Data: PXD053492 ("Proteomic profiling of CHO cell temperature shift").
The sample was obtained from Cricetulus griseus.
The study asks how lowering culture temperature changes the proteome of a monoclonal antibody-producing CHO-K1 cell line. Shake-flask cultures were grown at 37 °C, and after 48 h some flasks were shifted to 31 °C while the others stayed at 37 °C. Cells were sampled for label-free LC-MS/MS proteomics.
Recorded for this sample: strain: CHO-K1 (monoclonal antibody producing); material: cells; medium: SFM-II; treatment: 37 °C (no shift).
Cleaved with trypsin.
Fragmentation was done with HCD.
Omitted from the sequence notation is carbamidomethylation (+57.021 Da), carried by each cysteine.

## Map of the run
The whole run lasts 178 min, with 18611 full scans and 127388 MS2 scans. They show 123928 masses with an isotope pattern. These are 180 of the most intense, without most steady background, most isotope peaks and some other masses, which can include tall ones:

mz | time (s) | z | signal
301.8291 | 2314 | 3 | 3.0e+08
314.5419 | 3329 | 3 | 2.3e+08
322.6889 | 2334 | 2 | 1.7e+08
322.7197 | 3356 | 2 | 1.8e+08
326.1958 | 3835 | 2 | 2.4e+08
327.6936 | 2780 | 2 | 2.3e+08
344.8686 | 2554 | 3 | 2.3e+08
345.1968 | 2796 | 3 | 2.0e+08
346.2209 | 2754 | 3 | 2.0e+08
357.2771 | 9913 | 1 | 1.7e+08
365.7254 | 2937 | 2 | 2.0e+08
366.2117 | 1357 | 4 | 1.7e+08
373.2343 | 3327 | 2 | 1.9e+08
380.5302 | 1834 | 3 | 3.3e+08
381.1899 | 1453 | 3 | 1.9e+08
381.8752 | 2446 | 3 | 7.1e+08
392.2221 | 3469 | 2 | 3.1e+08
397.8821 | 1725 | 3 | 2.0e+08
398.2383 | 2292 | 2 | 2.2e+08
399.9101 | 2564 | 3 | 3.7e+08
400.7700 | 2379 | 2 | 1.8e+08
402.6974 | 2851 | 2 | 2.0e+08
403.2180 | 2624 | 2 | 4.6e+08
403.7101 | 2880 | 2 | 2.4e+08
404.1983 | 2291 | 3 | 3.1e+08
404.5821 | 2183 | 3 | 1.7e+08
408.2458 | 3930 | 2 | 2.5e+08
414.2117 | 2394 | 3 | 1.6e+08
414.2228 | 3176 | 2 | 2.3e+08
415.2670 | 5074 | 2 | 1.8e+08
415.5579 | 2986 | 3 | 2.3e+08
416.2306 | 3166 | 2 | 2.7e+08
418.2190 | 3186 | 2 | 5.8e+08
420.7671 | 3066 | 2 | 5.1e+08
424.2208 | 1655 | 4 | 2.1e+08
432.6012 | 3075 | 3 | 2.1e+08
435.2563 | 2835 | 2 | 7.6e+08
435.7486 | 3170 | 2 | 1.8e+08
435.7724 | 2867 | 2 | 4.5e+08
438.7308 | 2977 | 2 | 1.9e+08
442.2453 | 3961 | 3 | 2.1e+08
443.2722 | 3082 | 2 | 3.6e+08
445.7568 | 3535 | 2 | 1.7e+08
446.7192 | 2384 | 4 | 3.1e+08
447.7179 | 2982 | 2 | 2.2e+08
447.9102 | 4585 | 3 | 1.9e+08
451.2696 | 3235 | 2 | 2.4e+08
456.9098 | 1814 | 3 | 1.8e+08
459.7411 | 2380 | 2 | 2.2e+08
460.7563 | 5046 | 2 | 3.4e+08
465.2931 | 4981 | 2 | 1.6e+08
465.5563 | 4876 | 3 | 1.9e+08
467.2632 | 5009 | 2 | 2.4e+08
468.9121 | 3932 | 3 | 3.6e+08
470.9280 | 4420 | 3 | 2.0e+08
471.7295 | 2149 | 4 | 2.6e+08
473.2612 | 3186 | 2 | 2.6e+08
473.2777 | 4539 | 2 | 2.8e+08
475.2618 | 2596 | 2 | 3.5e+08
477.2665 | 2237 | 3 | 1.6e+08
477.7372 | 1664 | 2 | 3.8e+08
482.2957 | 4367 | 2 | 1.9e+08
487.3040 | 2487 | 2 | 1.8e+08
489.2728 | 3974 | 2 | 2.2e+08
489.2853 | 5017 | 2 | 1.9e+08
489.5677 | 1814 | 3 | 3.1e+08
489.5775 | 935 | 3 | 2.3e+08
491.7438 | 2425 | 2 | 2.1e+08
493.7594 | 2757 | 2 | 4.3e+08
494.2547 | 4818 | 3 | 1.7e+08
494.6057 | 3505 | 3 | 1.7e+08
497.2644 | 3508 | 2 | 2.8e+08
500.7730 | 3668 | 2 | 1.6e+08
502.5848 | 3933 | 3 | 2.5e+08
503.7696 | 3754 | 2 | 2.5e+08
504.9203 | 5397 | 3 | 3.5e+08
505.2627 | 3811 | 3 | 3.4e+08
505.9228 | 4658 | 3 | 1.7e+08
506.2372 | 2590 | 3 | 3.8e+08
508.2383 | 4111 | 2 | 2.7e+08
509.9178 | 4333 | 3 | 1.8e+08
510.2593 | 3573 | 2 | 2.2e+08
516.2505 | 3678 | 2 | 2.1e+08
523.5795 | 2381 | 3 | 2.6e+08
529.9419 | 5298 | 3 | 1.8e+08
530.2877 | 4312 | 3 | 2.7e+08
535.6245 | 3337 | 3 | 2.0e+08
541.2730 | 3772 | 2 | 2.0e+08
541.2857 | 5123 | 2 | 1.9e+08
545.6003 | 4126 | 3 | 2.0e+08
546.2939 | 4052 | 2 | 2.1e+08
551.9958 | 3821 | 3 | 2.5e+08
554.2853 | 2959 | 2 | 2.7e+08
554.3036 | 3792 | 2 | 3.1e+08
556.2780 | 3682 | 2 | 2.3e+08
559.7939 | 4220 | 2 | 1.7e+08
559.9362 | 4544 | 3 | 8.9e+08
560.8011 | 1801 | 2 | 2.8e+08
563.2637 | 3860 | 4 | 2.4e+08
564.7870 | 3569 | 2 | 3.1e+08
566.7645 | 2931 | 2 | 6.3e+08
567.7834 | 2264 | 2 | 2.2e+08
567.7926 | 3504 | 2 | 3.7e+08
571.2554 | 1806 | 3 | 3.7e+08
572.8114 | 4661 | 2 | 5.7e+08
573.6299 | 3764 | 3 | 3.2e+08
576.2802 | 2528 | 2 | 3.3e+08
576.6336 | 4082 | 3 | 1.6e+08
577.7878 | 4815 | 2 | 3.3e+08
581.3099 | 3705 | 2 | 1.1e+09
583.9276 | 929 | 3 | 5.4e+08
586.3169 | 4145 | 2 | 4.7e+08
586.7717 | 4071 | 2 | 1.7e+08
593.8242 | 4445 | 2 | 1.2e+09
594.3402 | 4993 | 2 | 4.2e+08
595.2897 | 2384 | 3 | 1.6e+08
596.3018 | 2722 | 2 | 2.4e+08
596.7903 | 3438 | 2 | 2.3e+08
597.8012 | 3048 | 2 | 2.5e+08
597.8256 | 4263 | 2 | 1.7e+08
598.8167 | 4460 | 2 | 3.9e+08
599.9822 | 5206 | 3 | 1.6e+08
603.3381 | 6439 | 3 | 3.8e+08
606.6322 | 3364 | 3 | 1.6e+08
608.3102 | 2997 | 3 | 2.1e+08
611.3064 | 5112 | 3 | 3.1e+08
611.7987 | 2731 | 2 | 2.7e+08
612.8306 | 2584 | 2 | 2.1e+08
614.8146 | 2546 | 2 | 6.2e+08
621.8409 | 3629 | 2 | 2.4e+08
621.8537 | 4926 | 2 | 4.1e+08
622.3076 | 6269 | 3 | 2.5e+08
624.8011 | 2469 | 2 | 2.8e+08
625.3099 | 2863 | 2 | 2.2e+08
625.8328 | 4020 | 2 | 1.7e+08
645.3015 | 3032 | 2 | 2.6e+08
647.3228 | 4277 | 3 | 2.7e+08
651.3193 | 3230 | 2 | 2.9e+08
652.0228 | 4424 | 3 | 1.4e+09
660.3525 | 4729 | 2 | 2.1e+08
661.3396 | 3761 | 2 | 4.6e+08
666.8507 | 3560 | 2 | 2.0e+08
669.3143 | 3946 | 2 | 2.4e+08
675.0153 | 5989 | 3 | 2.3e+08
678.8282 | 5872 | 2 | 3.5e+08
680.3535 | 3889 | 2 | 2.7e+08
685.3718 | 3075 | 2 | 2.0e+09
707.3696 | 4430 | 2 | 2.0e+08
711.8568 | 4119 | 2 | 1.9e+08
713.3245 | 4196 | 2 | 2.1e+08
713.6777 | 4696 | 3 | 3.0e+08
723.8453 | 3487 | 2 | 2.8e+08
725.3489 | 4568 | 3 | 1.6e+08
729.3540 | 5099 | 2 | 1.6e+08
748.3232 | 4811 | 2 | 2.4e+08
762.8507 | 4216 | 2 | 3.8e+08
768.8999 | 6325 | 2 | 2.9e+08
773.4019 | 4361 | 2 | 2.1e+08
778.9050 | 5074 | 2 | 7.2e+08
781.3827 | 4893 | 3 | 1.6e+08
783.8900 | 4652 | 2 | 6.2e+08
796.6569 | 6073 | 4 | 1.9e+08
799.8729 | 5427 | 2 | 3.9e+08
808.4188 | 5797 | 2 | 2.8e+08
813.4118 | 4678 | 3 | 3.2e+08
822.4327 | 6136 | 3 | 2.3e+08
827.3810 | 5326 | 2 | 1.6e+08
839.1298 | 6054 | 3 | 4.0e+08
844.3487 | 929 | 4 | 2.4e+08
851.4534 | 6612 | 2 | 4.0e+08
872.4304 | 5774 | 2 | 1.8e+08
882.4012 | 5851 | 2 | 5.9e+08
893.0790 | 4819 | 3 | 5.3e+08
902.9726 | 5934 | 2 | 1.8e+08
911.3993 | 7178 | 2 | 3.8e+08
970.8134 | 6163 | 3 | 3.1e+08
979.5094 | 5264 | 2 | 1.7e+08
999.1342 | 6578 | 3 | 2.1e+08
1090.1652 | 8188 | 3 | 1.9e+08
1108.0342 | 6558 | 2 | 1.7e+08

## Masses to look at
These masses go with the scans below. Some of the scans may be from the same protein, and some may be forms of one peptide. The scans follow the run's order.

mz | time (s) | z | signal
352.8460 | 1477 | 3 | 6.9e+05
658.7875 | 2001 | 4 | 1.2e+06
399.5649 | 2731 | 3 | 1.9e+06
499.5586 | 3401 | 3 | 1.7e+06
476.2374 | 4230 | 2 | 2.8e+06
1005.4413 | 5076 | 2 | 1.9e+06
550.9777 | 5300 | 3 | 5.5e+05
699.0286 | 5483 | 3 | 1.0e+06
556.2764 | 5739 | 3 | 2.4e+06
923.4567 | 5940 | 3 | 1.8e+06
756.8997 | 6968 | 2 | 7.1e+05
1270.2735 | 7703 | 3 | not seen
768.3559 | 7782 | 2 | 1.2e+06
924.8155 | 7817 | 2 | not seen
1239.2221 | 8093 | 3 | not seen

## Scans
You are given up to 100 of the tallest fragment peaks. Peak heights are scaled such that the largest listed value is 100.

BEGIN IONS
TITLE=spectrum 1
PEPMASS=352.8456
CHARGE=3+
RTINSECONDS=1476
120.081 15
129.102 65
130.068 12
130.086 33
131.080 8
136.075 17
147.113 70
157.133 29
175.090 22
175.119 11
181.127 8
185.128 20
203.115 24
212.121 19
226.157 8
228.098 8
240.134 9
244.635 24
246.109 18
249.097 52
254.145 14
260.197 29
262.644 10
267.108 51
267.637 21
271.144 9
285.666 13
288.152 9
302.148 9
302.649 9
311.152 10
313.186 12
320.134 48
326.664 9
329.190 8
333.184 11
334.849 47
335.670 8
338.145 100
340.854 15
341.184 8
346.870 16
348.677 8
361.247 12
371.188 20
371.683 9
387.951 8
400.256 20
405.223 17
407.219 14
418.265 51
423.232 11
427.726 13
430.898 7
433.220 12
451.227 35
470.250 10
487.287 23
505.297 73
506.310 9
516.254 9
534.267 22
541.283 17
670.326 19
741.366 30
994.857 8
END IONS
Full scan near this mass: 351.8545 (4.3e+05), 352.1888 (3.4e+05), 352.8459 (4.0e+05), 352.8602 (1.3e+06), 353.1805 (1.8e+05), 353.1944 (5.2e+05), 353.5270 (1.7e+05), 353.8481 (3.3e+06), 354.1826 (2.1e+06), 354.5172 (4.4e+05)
Annotation:
| m/z | ion |
|---|---|
| 175.119 | y1 +R |
| 333.184 | y3 +SA |
| 470.250 | y4 +H |
| 541.283 | y5 +A |
| 271.144 | y5^2 |
| 670.326 | y6 +E |
| 335.670 | y6^2 |
| 741.366 | y7 +A |
| 371.188 | y7^2 |
| 427.726 | y8^2 +L |
| 516.254 | b5 |
| 326.664 | y6-18^2 |
| 175.090 | a2 |
Best match: MALAEAHSAR
Confidence: 90%
Other candidates: none in contention
Likely interfering peptide: EHALTSGTIK/3 at m/z 352.86, with y1 147.113, y2 260.197, b2 267.108, b3 338.145, y3 361.247, y4 418.265, b4 451.227, y5 505.297

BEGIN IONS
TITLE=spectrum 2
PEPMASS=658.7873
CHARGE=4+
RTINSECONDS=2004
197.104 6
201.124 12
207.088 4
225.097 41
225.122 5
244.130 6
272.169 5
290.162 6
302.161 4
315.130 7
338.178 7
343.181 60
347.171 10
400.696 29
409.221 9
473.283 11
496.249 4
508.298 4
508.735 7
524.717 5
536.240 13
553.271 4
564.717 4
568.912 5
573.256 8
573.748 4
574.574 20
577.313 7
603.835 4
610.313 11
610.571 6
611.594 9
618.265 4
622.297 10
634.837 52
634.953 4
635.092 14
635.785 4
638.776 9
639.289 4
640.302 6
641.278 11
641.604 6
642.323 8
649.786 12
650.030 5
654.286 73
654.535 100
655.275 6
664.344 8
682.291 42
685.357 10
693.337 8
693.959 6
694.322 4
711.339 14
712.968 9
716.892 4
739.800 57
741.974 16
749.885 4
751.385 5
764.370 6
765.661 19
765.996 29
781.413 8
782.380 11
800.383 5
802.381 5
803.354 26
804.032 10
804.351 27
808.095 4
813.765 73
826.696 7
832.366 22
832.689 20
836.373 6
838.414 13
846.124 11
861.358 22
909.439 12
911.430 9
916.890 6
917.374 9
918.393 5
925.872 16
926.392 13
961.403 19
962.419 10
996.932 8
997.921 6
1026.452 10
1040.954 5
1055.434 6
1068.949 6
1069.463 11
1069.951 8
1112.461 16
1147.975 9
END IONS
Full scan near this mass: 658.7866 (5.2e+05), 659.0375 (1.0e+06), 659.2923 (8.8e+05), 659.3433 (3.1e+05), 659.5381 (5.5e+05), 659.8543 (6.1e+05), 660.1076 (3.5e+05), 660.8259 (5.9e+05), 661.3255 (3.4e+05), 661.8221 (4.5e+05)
Annotation:
| m/z | ion |
|---|---|
| 272.169 | y2 +PR |
| 685.357 | y5 +CPR |
| 343.181 | y5^2 |
| 800.383 | y6 +D |
| 400.696 | y6^2 |
| 508.735 | y8^2 +TD |
| 573.256 | y9^2 +E |
| 638.776 | y10^2 +M |
| 682.291 | y11^2 +S |
| 739.800 | y12^2 +D |
| 536.240 | y13^3 +K |
| 861.358 | y14^2 +D |
| 574.574 | y14^3 |
| 925.872 | y15^2 +E |
| 961.403 | y16^2 +A |
| 641.278 | y16^3 |
| 996.932 | y17^2 +A |
| 693.959 | y18^3 +S |
| 1068.949 | y19^2 +G |
| 712.968 | y19^3 |
| 1112.461 | y20^2 +S |
| 741.974 | y20^3 |
| 1147.975 | y21^2 +A |
| 765.661 | y21^3 |
| 803.354 | y22^3 +L |
| 832.366 | y23^3 +S |
| 225.097 | b2 +HS |
| 338.178 | b3 +L |
| 409.221 | b4 +A |
| 496.249 | b5 +S |
| 553.271 | b6 +G |
| 640.302 | b7 +S |
| 711.339 | b8 +A |
| 782.380 | b9 +A |
| 911.430 | b10 +E |
| 1026.452 | b11 +D |
| 916.890 | b18^2 |
| 611.594 | b18^3 |
| 508.298 | y4-17 |
| 917.374 | y15-17^2 |
| 207.088 | b2-18 |
| 622.297 | b7-18 |
| 693.337 | b8-18 |
| 347.171 | b8-18^2 |
| 764.370 | b9-18 |
| 197.104 | a2 |
| 654.286 | p-18^4 |
| 654.535 | p-17^4 |
| 201.124 | internal-SL |
| 244.130 | internal-DK |
| 765.996 | y21^3 13C |
Best match: HSLASGSAAEDKDSMETDDCPRPR
Confidence: 99%
Other candidates: none in contention

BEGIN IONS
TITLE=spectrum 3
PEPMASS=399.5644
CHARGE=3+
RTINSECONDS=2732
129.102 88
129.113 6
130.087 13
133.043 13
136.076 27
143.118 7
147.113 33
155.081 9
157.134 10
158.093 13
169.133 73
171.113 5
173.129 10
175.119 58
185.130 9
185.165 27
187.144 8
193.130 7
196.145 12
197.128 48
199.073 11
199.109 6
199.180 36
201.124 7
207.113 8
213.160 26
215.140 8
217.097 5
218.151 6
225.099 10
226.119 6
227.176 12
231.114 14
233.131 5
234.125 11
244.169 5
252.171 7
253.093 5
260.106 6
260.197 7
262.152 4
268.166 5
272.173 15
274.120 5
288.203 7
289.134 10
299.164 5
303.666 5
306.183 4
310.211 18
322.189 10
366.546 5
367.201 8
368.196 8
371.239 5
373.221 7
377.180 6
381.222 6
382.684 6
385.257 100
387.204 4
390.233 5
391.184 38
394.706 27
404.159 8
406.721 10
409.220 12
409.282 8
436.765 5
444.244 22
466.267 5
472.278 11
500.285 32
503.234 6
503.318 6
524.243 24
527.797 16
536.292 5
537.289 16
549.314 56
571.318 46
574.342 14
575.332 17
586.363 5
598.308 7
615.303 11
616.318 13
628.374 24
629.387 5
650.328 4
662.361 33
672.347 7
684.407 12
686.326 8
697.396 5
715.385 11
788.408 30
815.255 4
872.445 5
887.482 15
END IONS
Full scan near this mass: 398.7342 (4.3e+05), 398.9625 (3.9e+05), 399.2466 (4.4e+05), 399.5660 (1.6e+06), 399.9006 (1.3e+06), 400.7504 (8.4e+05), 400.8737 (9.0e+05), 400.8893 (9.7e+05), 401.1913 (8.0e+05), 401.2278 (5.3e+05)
Annotation:
| m/z | ion |
|---|---|
| 175.119 | y1 +R |
| 288.203 | y2 +I |
| 385.257 | y3 +P |
| 193.130 | y3^2 |
| 500.285 | y4 +D |
| 628.374 | y5 +K |
| 788.408 | y6 +C |
| 394.706 | y6^2 |
| 887.482 | y7 +V |
| 444.244 | y7^2 |
| 197.128 | b2 +PV |
| 310.211 | b3 +L |
| 409.282 | b4 +V |
| 697.396 | b6 +CK |
| 406.721 | b7^2 +D |
| 158.093 | y1-17 |
| 306.183 | y5-17^2 |
| 169.133 | a2 |
| 404.159 | internal-CKD |
| 129.113 | immonium R |
| 133.043 | immonium C(cam) |
Best match: PVLVCKDPIR
Confidence: 99%
Other candidates: none in contention

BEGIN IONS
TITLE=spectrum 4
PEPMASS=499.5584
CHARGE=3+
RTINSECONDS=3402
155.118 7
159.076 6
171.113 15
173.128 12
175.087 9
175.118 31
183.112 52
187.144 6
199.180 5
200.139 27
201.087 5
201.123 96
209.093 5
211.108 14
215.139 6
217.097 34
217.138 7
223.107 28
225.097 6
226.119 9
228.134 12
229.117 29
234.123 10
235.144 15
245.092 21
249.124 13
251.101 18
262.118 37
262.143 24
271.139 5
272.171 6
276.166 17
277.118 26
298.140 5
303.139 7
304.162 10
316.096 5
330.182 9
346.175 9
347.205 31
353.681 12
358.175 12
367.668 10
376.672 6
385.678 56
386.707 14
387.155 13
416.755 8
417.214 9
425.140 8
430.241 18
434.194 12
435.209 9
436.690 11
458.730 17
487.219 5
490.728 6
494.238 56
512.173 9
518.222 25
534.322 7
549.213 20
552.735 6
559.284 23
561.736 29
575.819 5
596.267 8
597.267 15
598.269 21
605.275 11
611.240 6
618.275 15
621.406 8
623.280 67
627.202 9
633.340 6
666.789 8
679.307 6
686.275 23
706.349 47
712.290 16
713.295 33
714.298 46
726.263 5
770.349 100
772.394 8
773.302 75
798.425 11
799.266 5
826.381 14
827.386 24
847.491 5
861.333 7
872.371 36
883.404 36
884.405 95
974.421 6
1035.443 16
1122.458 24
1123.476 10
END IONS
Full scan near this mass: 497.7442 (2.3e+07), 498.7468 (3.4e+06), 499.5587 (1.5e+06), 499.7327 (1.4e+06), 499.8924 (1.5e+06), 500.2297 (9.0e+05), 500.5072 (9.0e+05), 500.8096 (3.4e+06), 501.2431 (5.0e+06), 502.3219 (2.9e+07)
Annotation:
| m/z | ion |
|---|---|
| 262.143 | y2 +DK |
| 434.194 | y4 +GD |
| 549.213 | y5 +D |
| 686.275 | y6 +H |
| 773.302 | y7 +S |
| 387.155 | y7^2 |
| 872.371 | y8 +V |
| 436.690 | y8^2 |
| 1035.443 | y9 +Y |
| 518.222 | y9^2 |
| 1122.458 | y10 +S |
| 561.736 | y10^2 |
| 262.118 | b2 +FN |
| 618.275 | b11^2 |
| 552.735 | y10-18^2 |
| 245.092 | b2-17 |
| 358.175 | b3-17 |
| 706.349 | b6-18 |
| 666.789 | b12-18^2 |
| 234.123 | a2 |
| 347.205 | a3 |
| 425.140 | internal-HDGD |
Best match: FNLSYVSHDGDDK
Confidence: 99%
Other candidates: none in contention

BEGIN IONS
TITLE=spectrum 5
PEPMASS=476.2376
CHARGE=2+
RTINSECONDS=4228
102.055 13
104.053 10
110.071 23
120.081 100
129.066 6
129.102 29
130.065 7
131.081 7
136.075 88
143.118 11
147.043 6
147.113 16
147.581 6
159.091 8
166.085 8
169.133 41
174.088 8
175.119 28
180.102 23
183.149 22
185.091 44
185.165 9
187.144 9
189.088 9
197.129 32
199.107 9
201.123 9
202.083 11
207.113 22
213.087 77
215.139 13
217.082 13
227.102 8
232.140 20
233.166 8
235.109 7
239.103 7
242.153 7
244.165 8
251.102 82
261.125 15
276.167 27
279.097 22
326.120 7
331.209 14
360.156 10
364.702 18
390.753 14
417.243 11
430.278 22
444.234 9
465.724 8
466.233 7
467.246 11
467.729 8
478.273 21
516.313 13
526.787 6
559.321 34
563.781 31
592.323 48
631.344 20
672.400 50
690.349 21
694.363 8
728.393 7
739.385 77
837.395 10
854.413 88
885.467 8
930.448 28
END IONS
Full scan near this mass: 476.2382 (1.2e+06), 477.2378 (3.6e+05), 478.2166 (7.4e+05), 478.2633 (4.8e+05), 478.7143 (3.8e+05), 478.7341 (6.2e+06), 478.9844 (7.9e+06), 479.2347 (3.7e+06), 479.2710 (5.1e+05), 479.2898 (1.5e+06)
Annotation:
| m/z | ion |
|---|---|
| 175.119 | y1 +R |
| 232.140 | y2 +G |
| 331.209 | y3 +V |
| 478.273 | y4 +F |
| 592.323 | y5 +N |
| 739.385 | y6 +F |
| 854.413 | y7 +D |
| 213.087 | b2 +PD |
| 360.156 | b3 +F |
| 837.395 | y7-17 |
| 185.091 | a2 |
| 467.729 | p-17^2 |
| 120.081 | immonium F |
Best match: PDFNFVGR
Confidence: 98%
Other candidates: none in contention

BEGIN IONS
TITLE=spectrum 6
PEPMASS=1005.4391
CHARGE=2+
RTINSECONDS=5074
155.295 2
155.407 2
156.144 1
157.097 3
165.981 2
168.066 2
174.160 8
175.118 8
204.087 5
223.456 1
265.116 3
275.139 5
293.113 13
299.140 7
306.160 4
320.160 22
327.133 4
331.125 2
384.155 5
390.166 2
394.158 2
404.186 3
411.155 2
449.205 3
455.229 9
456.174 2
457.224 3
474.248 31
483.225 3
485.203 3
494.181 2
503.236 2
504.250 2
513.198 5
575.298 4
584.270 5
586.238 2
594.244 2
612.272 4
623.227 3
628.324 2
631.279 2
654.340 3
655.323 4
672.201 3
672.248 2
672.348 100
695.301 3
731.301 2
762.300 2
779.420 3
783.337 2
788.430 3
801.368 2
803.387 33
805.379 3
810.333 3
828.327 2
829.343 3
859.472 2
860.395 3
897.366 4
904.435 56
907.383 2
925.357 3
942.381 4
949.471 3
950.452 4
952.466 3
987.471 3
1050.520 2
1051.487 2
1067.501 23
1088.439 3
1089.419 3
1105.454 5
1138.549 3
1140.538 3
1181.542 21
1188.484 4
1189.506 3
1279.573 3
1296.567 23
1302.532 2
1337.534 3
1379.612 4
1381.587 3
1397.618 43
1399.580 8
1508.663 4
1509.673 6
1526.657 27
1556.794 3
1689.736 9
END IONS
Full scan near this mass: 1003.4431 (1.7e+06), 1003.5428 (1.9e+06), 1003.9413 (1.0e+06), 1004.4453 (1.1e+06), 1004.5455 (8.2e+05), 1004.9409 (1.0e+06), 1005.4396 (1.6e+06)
Annotation: no ion series assigned
Best match: no reliable match

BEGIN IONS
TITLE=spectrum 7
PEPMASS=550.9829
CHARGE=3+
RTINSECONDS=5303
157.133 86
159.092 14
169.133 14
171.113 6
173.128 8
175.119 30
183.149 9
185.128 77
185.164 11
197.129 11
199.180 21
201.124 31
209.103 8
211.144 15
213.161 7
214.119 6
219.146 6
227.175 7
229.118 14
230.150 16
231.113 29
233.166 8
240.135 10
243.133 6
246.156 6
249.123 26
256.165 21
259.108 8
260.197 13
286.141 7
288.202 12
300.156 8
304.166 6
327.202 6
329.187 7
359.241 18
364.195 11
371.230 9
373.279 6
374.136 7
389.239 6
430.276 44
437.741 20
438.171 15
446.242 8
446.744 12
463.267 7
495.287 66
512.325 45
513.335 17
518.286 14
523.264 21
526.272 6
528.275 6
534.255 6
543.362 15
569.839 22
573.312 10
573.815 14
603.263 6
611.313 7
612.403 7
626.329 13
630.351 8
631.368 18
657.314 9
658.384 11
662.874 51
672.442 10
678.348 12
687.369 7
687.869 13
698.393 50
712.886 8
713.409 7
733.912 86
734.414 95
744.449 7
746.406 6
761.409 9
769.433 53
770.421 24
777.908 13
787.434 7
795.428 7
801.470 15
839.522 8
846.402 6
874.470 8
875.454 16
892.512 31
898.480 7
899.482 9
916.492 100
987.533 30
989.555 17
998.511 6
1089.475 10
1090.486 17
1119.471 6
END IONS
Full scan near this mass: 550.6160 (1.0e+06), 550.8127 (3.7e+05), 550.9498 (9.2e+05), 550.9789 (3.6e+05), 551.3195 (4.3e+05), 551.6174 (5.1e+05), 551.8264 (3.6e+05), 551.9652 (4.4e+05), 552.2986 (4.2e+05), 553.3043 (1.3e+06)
Annotation:
| m/z | ion |
|---|---|
| 175.119 | y1 +R |
| 839.522 | y7 |
| 512.325 | y9^2 +AL |
| 569.839 | y10^2 +D |
| 662.874 | y11^2 +W |
| 698.393 | y12^2 +A |
| 733.912 | y13^2 +A |
| 769.433 | y14^2 +A |
| 185.128 | b2 +LA |
| 256.165 | b3 +A |
| 327.202 | b4 +A |
| 157.133 | a2 |
| 214.119 | internal-AAA |
| 300.156 | internal-DAL |
| 159.092 | immonium W |
| 734.414 | y13^2 13C |
Best match: LAAAWDALIVQPARR
Confidence: 99%
Other candidates: none in contention
Likely interfering peptide: EFDLTKEEDLAALR/3 at m/z 550.62, with y2 288.202, y3 359.241, y4 430.276, y5 543.362, y6 658.384, y7 787.434

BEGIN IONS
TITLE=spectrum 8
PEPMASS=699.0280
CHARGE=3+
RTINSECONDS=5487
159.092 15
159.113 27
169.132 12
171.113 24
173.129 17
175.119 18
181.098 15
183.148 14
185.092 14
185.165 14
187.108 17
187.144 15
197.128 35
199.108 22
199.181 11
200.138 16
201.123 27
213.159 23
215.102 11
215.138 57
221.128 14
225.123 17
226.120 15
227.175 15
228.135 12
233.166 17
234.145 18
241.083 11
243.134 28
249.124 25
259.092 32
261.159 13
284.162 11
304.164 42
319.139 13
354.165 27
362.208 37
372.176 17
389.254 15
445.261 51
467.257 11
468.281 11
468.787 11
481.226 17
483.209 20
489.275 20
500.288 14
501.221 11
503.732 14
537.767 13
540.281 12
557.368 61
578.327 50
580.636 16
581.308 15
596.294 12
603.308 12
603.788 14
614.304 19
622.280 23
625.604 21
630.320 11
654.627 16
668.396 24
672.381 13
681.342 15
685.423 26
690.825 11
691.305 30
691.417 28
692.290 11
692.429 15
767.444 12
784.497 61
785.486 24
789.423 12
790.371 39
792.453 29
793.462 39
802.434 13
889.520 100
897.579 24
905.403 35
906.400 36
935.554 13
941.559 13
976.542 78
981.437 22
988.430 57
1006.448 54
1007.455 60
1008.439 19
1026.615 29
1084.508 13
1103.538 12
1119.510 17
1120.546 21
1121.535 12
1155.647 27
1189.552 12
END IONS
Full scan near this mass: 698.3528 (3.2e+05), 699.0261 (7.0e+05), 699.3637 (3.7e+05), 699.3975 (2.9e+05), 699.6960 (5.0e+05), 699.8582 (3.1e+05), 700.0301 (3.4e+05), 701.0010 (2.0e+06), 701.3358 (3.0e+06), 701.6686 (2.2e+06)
Annotation:
| m/z | ion |
|---|---|
| 261.159 | y4^2 |
| 578.327 | y5 +G |
| 691.417 | y6 +L |
| 792.453 | y7 +T |
| 889.520 | y8 +P |
| 445.261 | y8^2 |
| 976.542 | y9 +S |
| 691.305 | b6 |
| 790.371 | b7 +V |
| 905.403 | b8 +D |
| 1006.448 | b9 +T |
| 503.732 | b9^2 |
| 1119.510 | b10 +I |
| 603.788 | b11^2 +S |
| 988.430 | b9-18 |
| 1189.552 | b11-17 |
| 319.139 | internal-FNG |
| 906.400 | b8 13C |
| 1007.455 | b9 13C |
Best match: KFNGEDVDTISPTLGFNIK
Confidence: 99%
Other candidates: none in contention

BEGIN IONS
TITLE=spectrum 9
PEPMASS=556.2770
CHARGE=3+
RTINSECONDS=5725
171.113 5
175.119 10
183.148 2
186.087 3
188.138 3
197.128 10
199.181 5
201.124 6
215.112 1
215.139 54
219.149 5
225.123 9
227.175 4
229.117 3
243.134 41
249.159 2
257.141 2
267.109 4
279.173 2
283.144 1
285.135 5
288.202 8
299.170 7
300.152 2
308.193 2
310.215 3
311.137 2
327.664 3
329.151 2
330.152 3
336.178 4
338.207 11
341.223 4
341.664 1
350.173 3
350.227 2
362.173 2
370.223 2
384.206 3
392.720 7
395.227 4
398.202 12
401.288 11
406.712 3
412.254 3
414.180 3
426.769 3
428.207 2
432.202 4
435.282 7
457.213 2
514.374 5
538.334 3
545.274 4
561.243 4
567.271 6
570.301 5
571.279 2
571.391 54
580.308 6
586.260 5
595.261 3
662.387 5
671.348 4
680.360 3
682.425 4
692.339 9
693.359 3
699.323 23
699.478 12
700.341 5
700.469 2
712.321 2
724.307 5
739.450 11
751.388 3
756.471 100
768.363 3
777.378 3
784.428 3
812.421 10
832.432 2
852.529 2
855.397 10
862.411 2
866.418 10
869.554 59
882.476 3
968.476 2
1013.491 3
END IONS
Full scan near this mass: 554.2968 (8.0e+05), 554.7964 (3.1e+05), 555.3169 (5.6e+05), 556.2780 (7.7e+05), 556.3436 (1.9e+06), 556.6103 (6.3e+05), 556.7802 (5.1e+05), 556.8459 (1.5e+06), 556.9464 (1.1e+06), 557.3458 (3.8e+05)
Annotation:
| m/z | ion |
|---|---|
| 398.202 | y3 +HEL |
| 545.274 | y4 +F |
| 692.339 | y5 +F |
| 855.397 | y6 +Y |
| 428.207 | y6^2 |
| 968.476 | y7 +L |
| 777.378 | y12^2 |
| 171.113 | b2 +IG |
| 570.301 | b5 +RDQ |
| 350.173 | b6^2 +E |
| 812.421 | b7 +L |
| 406.712 | b7^2 |
| 768.363 | b12^2 |
| 243.134 | y2-18 |
| 341.664 | b6-17^2 |
| 784.428 | a7 |
Best match: IGRDQELYFFHEL
Confidence: 99%
Other candidates: none in contention

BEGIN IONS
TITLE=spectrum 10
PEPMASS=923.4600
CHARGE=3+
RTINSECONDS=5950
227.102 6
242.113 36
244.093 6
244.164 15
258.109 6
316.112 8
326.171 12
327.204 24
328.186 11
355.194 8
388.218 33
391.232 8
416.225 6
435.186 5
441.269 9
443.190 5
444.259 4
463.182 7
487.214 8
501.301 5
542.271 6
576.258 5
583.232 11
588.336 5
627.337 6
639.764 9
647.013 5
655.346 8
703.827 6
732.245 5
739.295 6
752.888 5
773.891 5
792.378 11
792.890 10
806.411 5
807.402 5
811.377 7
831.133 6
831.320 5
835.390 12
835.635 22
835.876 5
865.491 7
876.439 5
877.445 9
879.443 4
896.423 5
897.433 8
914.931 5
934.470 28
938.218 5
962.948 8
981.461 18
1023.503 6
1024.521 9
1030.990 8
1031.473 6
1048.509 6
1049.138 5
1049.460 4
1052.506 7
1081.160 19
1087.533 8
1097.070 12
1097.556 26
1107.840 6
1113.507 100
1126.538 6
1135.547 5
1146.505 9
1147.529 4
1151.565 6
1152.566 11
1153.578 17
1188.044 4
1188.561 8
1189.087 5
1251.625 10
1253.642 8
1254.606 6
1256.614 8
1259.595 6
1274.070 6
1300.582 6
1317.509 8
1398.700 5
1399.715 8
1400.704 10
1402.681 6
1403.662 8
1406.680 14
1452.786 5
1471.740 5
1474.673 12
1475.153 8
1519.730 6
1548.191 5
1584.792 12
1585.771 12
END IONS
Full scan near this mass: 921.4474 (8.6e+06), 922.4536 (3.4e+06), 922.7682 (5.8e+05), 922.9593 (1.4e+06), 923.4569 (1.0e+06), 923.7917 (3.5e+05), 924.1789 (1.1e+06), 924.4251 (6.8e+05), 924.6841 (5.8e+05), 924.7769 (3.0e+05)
Annotation:
| m/z | ion |
|---|---|
| 444.259 | y4 |
| 1584.792 | y14 |
| 792.890 | y14^2 |
| 934.470 | y17^2 +PSV |
| 1048.509 | y19^2 +EV |
| 1097.070 | y20^2 +P |
| 1153.578 | y21^2 +L |
| 316.112 | b3 +AED |
| 463.182 | b4 +F |
| 576.258 | b5 +L |
| 1113.507 | b20^2 |
| 655.346 | y6-17 |
| 877.445 | y16-17^2 |
| 435.186 | a4 |
| 326.171 | internal-PEV |
Best match: AEDFLPEVPSVPENLEDSKEVPTAR
Confidence: 90%
Other candidates: none in contention

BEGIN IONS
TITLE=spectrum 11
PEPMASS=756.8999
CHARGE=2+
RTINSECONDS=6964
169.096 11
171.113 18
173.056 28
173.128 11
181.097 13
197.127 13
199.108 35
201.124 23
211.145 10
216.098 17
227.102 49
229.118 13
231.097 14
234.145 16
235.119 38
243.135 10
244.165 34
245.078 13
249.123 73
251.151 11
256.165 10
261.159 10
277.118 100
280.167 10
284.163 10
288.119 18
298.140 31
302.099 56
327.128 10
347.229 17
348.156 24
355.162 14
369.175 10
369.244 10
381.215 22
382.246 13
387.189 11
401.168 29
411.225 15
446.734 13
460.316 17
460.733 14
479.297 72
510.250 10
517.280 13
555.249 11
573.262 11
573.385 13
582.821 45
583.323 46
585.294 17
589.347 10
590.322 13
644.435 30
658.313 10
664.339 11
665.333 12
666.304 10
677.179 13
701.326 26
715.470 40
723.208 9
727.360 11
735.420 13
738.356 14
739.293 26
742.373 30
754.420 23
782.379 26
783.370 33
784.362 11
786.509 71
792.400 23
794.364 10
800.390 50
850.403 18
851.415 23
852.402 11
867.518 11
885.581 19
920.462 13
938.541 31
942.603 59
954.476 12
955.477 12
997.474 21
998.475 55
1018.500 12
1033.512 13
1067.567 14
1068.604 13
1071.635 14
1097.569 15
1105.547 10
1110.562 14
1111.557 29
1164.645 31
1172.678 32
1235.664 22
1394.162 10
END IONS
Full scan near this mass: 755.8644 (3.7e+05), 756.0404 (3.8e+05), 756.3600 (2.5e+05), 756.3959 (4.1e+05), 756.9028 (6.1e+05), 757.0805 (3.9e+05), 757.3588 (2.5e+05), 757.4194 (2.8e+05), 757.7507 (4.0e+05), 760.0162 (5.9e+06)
Annotation: no ion series assigned
Best match: not identified
A peptide near this m/z would explain some peaks: AASQNTQVPTVTEGVAAALLLSK/3 at m/z 757.08, with y2 234.145, y3 347.229, y4 460.316, b6 573.262, y6 644.435, b7 701.326, y7 715.470, y8 786.509, b8 800.390, y9 885.581, y10 942.603, y11 1071.635

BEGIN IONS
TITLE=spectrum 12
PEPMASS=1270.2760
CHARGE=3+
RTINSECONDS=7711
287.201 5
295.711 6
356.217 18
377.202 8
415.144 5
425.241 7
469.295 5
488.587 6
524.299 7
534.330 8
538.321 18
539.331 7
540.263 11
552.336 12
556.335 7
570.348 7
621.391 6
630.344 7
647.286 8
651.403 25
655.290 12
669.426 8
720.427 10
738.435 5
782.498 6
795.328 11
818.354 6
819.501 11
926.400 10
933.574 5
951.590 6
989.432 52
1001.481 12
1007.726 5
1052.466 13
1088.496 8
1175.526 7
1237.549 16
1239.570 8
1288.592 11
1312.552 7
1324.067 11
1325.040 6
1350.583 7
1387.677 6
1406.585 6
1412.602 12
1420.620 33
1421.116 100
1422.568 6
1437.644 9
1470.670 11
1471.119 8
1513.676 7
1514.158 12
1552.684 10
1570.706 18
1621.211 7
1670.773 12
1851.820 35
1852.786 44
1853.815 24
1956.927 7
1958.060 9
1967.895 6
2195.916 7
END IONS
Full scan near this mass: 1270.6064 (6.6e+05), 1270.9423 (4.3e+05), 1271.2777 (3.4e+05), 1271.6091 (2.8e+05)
Annotation:
| m/z | ion |
|---|---|
| 377.202 | y3 +TEK |
| 540.263 | y4 +Y |
| 655.290 | y5 +D |
| 818.354 | y6 +Y |
| 1052.466 | y8 +SF |
| 1237.549 | y10 +GQ |
| 1437.644 | y12 +SL |
| 1552.684 | y13 +D |
| 1851.820 | y16 +PSD |
| 926.400 | y16^2 |
| 1324.067 | y23^2 |
| 1421.116 | y25^2 +PP |
| 1514.158 | y27^2 +SV |
| 1570.706 | y28^2 +L |
| 1670.773 | y30^2 +TV |
| 356.217 | b3 +ELI |
| 469.295 | b4 +L |
| 570.348 | b5 +T |
| 669.426 | b6 +V |
| 782.498 | b7 +L |
| 1420.620 | y12-17 |
| 1412.602 | y25-17^2 |
| 552.336 | b5-18 |
| 651.403 | b6-18 |
| 415.144 | internal-DPSD |
Best match: ELILTVLSVPPHEADN(+0.98)LDPSDDSLGQSFYDYTEK
Confidence: 75%
Other candidates: another sequence or form (25%)

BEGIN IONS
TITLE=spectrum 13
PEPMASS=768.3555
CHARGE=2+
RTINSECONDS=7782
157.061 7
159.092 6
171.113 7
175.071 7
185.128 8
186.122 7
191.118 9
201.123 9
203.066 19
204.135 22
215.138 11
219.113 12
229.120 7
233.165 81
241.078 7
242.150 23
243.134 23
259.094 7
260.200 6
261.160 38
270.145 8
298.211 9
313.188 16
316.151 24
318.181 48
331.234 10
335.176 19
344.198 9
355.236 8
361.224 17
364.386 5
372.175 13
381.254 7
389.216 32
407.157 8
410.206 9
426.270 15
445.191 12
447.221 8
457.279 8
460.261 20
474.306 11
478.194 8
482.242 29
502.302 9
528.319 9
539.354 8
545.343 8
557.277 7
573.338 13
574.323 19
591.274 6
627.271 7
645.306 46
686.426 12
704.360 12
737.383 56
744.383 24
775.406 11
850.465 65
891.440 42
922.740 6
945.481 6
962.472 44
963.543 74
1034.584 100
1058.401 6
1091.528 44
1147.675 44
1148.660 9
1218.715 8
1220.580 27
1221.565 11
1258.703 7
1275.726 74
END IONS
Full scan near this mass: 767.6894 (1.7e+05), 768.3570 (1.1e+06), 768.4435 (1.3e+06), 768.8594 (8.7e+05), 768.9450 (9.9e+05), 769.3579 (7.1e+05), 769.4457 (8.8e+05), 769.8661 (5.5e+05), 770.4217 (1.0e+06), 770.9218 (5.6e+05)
Annotation:
| m/z | ion |
|---|---|
| 204.135 | y2 +GK |
| 335.176 | y3 +M |
| 482.242 | y4 +F |
| 645.306 | y5 +Y |
| 744.383 | y6 +V |
| 891.440 | y7 +F |
| 962.472 | y8 +A |
| 1091.528 | y9 +E |
| 1220.580 | y10 +E |
| 203.066 | b2 +SD |
| 316.151 | b3 +L |
| 445.191 | b4 +E |
| 186.122 | y2-18 |
| 627.271 | b6-18 |
| 175.071 | a2 |
| 318.181 | internal-AFV |
| 372.175 | internal-LEE |
| 410.206 | internal-FVY |
| 447.221 | internal-EAFV |
| 557.277 | internal-FVYF |
Best match: SDLEEAFVYFMGK
Confidence: 99%
Other candidates: none in contention

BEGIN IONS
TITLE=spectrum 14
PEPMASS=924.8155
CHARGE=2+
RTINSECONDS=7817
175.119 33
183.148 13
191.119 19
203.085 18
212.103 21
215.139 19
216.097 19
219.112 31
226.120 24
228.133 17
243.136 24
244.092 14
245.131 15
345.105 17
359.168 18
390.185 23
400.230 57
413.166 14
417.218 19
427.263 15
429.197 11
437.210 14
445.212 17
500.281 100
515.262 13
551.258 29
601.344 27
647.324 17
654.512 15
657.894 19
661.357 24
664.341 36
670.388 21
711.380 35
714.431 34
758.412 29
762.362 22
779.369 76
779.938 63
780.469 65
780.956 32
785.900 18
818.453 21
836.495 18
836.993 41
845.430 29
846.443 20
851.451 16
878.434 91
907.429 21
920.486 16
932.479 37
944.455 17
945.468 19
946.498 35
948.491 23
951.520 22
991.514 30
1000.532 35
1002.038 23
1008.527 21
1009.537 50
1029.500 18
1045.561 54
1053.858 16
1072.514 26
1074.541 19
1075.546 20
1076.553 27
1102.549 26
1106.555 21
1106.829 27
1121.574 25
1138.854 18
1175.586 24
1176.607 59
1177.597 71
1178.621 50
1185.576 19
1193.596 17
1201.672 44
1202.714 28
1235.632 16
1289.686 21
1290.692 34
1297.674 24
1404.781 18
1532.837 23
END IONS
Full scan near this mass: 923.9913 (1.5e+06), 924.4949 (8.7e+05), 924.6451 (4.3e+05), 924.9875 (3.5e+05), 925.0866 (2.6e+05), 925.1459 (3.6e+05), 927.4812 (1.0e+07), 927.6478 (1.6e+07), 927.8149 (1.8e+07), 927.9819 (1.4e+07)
Annotation: no ion series assigned
Best match: unidentified

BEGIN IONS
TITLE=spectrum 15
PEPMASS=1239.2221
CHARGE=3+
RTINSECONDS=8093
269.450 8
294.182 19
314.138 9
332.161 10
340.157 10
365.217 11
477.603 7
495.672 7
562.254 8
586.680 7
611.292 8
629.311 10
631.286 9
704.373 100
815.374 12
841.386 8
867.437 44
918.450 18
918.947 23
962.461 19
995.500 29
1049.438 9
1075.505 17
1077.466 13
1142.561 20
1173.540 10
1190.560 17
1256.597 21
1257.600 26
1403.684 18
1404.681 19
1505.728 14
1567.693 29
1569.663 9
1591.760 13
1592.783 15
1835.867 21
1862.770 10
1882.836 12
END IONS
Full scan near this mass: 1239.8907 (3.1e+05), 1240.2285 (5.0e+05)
Annotation:
| m/z | ion |
|---|---|
| 294.182 | y2 +FK |
| 365.217 | y3 +A |
| 704.373 | y6 +PNQ |
| 867.437 | y7 +Y |
| 995.500 | y8 +Q |
| 1142.561 | y9 +F |
| 1256.597 | y10 +N |
| 1403.684 | y11 +F |
| 1591.760 | y13 +ST |
| 1835.867 | y15 +PF |
| 918.450 | y15^2 |
| 629.311 | b5 |
| 815.374 | b7 +AD |
| 962.461 | b8 +F |
| 1077.466 | b9 +D |
| 1190.560 | b10 +I |
| 1567.693 | b13 +FDD |
| 611.292 | b5-18 |
| 1173.540 | b10-17 |
| 1862.770 | b16-18 |
| 314.138 | internal-PES |
| 332.161 | internal-SPF |
| 918.947 | y15^2 13C |
| 1257.600 | y10 13C |
| 1404.681 | y11 13C |
Best match: EEKEIADFDIFDDPESPFSTFNFQYPNQAFK
Confidence: 99%
Other candidates: none in contention

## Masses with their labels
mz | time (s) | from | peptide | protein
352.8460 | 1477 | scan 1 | MALAEAHSAR | Uhrf1bp1l
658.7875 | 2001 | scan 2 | HSLASGSAAEDKDSMETDDCPRPR | Nucleoporin NUP188 (A0A8C2MUP0)
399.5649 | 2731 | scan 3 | PVLVCKDPIR | Adpgk
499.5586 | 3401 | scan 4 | FNLSYVSHDGDDK | Tars1
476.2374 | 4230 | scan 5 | PDFNFVGR | KH domain-containing RNA-binding protein QKI (A0A8C2LXQ9)
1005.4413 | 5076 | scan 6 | unknown | -
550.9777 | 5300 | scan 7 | LAAAWDALIVQPARR | Adpgk
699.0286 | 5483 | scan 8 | KFNGEDVDTISPTLGFNIK | Arl2
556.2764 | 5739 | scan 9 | IGRDQELYFFHEL | Tars1
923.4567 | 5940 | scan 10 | AEDFLPEVPSVPENLEDSKEVPTAR | Uhrf1bp1l
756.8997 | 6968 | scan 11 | unknown | -
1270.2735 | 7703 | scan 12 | ELILTVLSVPPHEADN(+0.98)LDPSDDSLGQSFYDYTEK (uncertain) | Snx27, if the peptide is right
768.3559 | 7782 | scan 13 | SDLEEAFVYFMGK | Adpgk
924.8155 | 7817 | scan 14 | unknown | -
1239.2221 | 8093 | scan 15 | EEKEIADFDIFDDPESPFSTFNFQYPNQAFK | Pla2g4a

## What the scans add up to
- Scans 1 and 10: 2 peptides of UHRF1-binding protein 1-like isoform X1 (Uhrf1bp1l, A0A9J7F653). These scans cover residues 1039-1063 and 1432-1441 of its 1455 residues.
- Scans 3, 7 and 13: 3 peptides of ADP-dependent glucokinase (Adpgk, G3HEJ5). These scans cover residues 57-71, 113-125 and 466-475 of its 496 residues.
- Scans 4 and 9: 2 peptides of threonine--tRNA ligase (Tars1, G3HIQ0). These scans cover residues 325-337 and 570-582 of its 722 residues.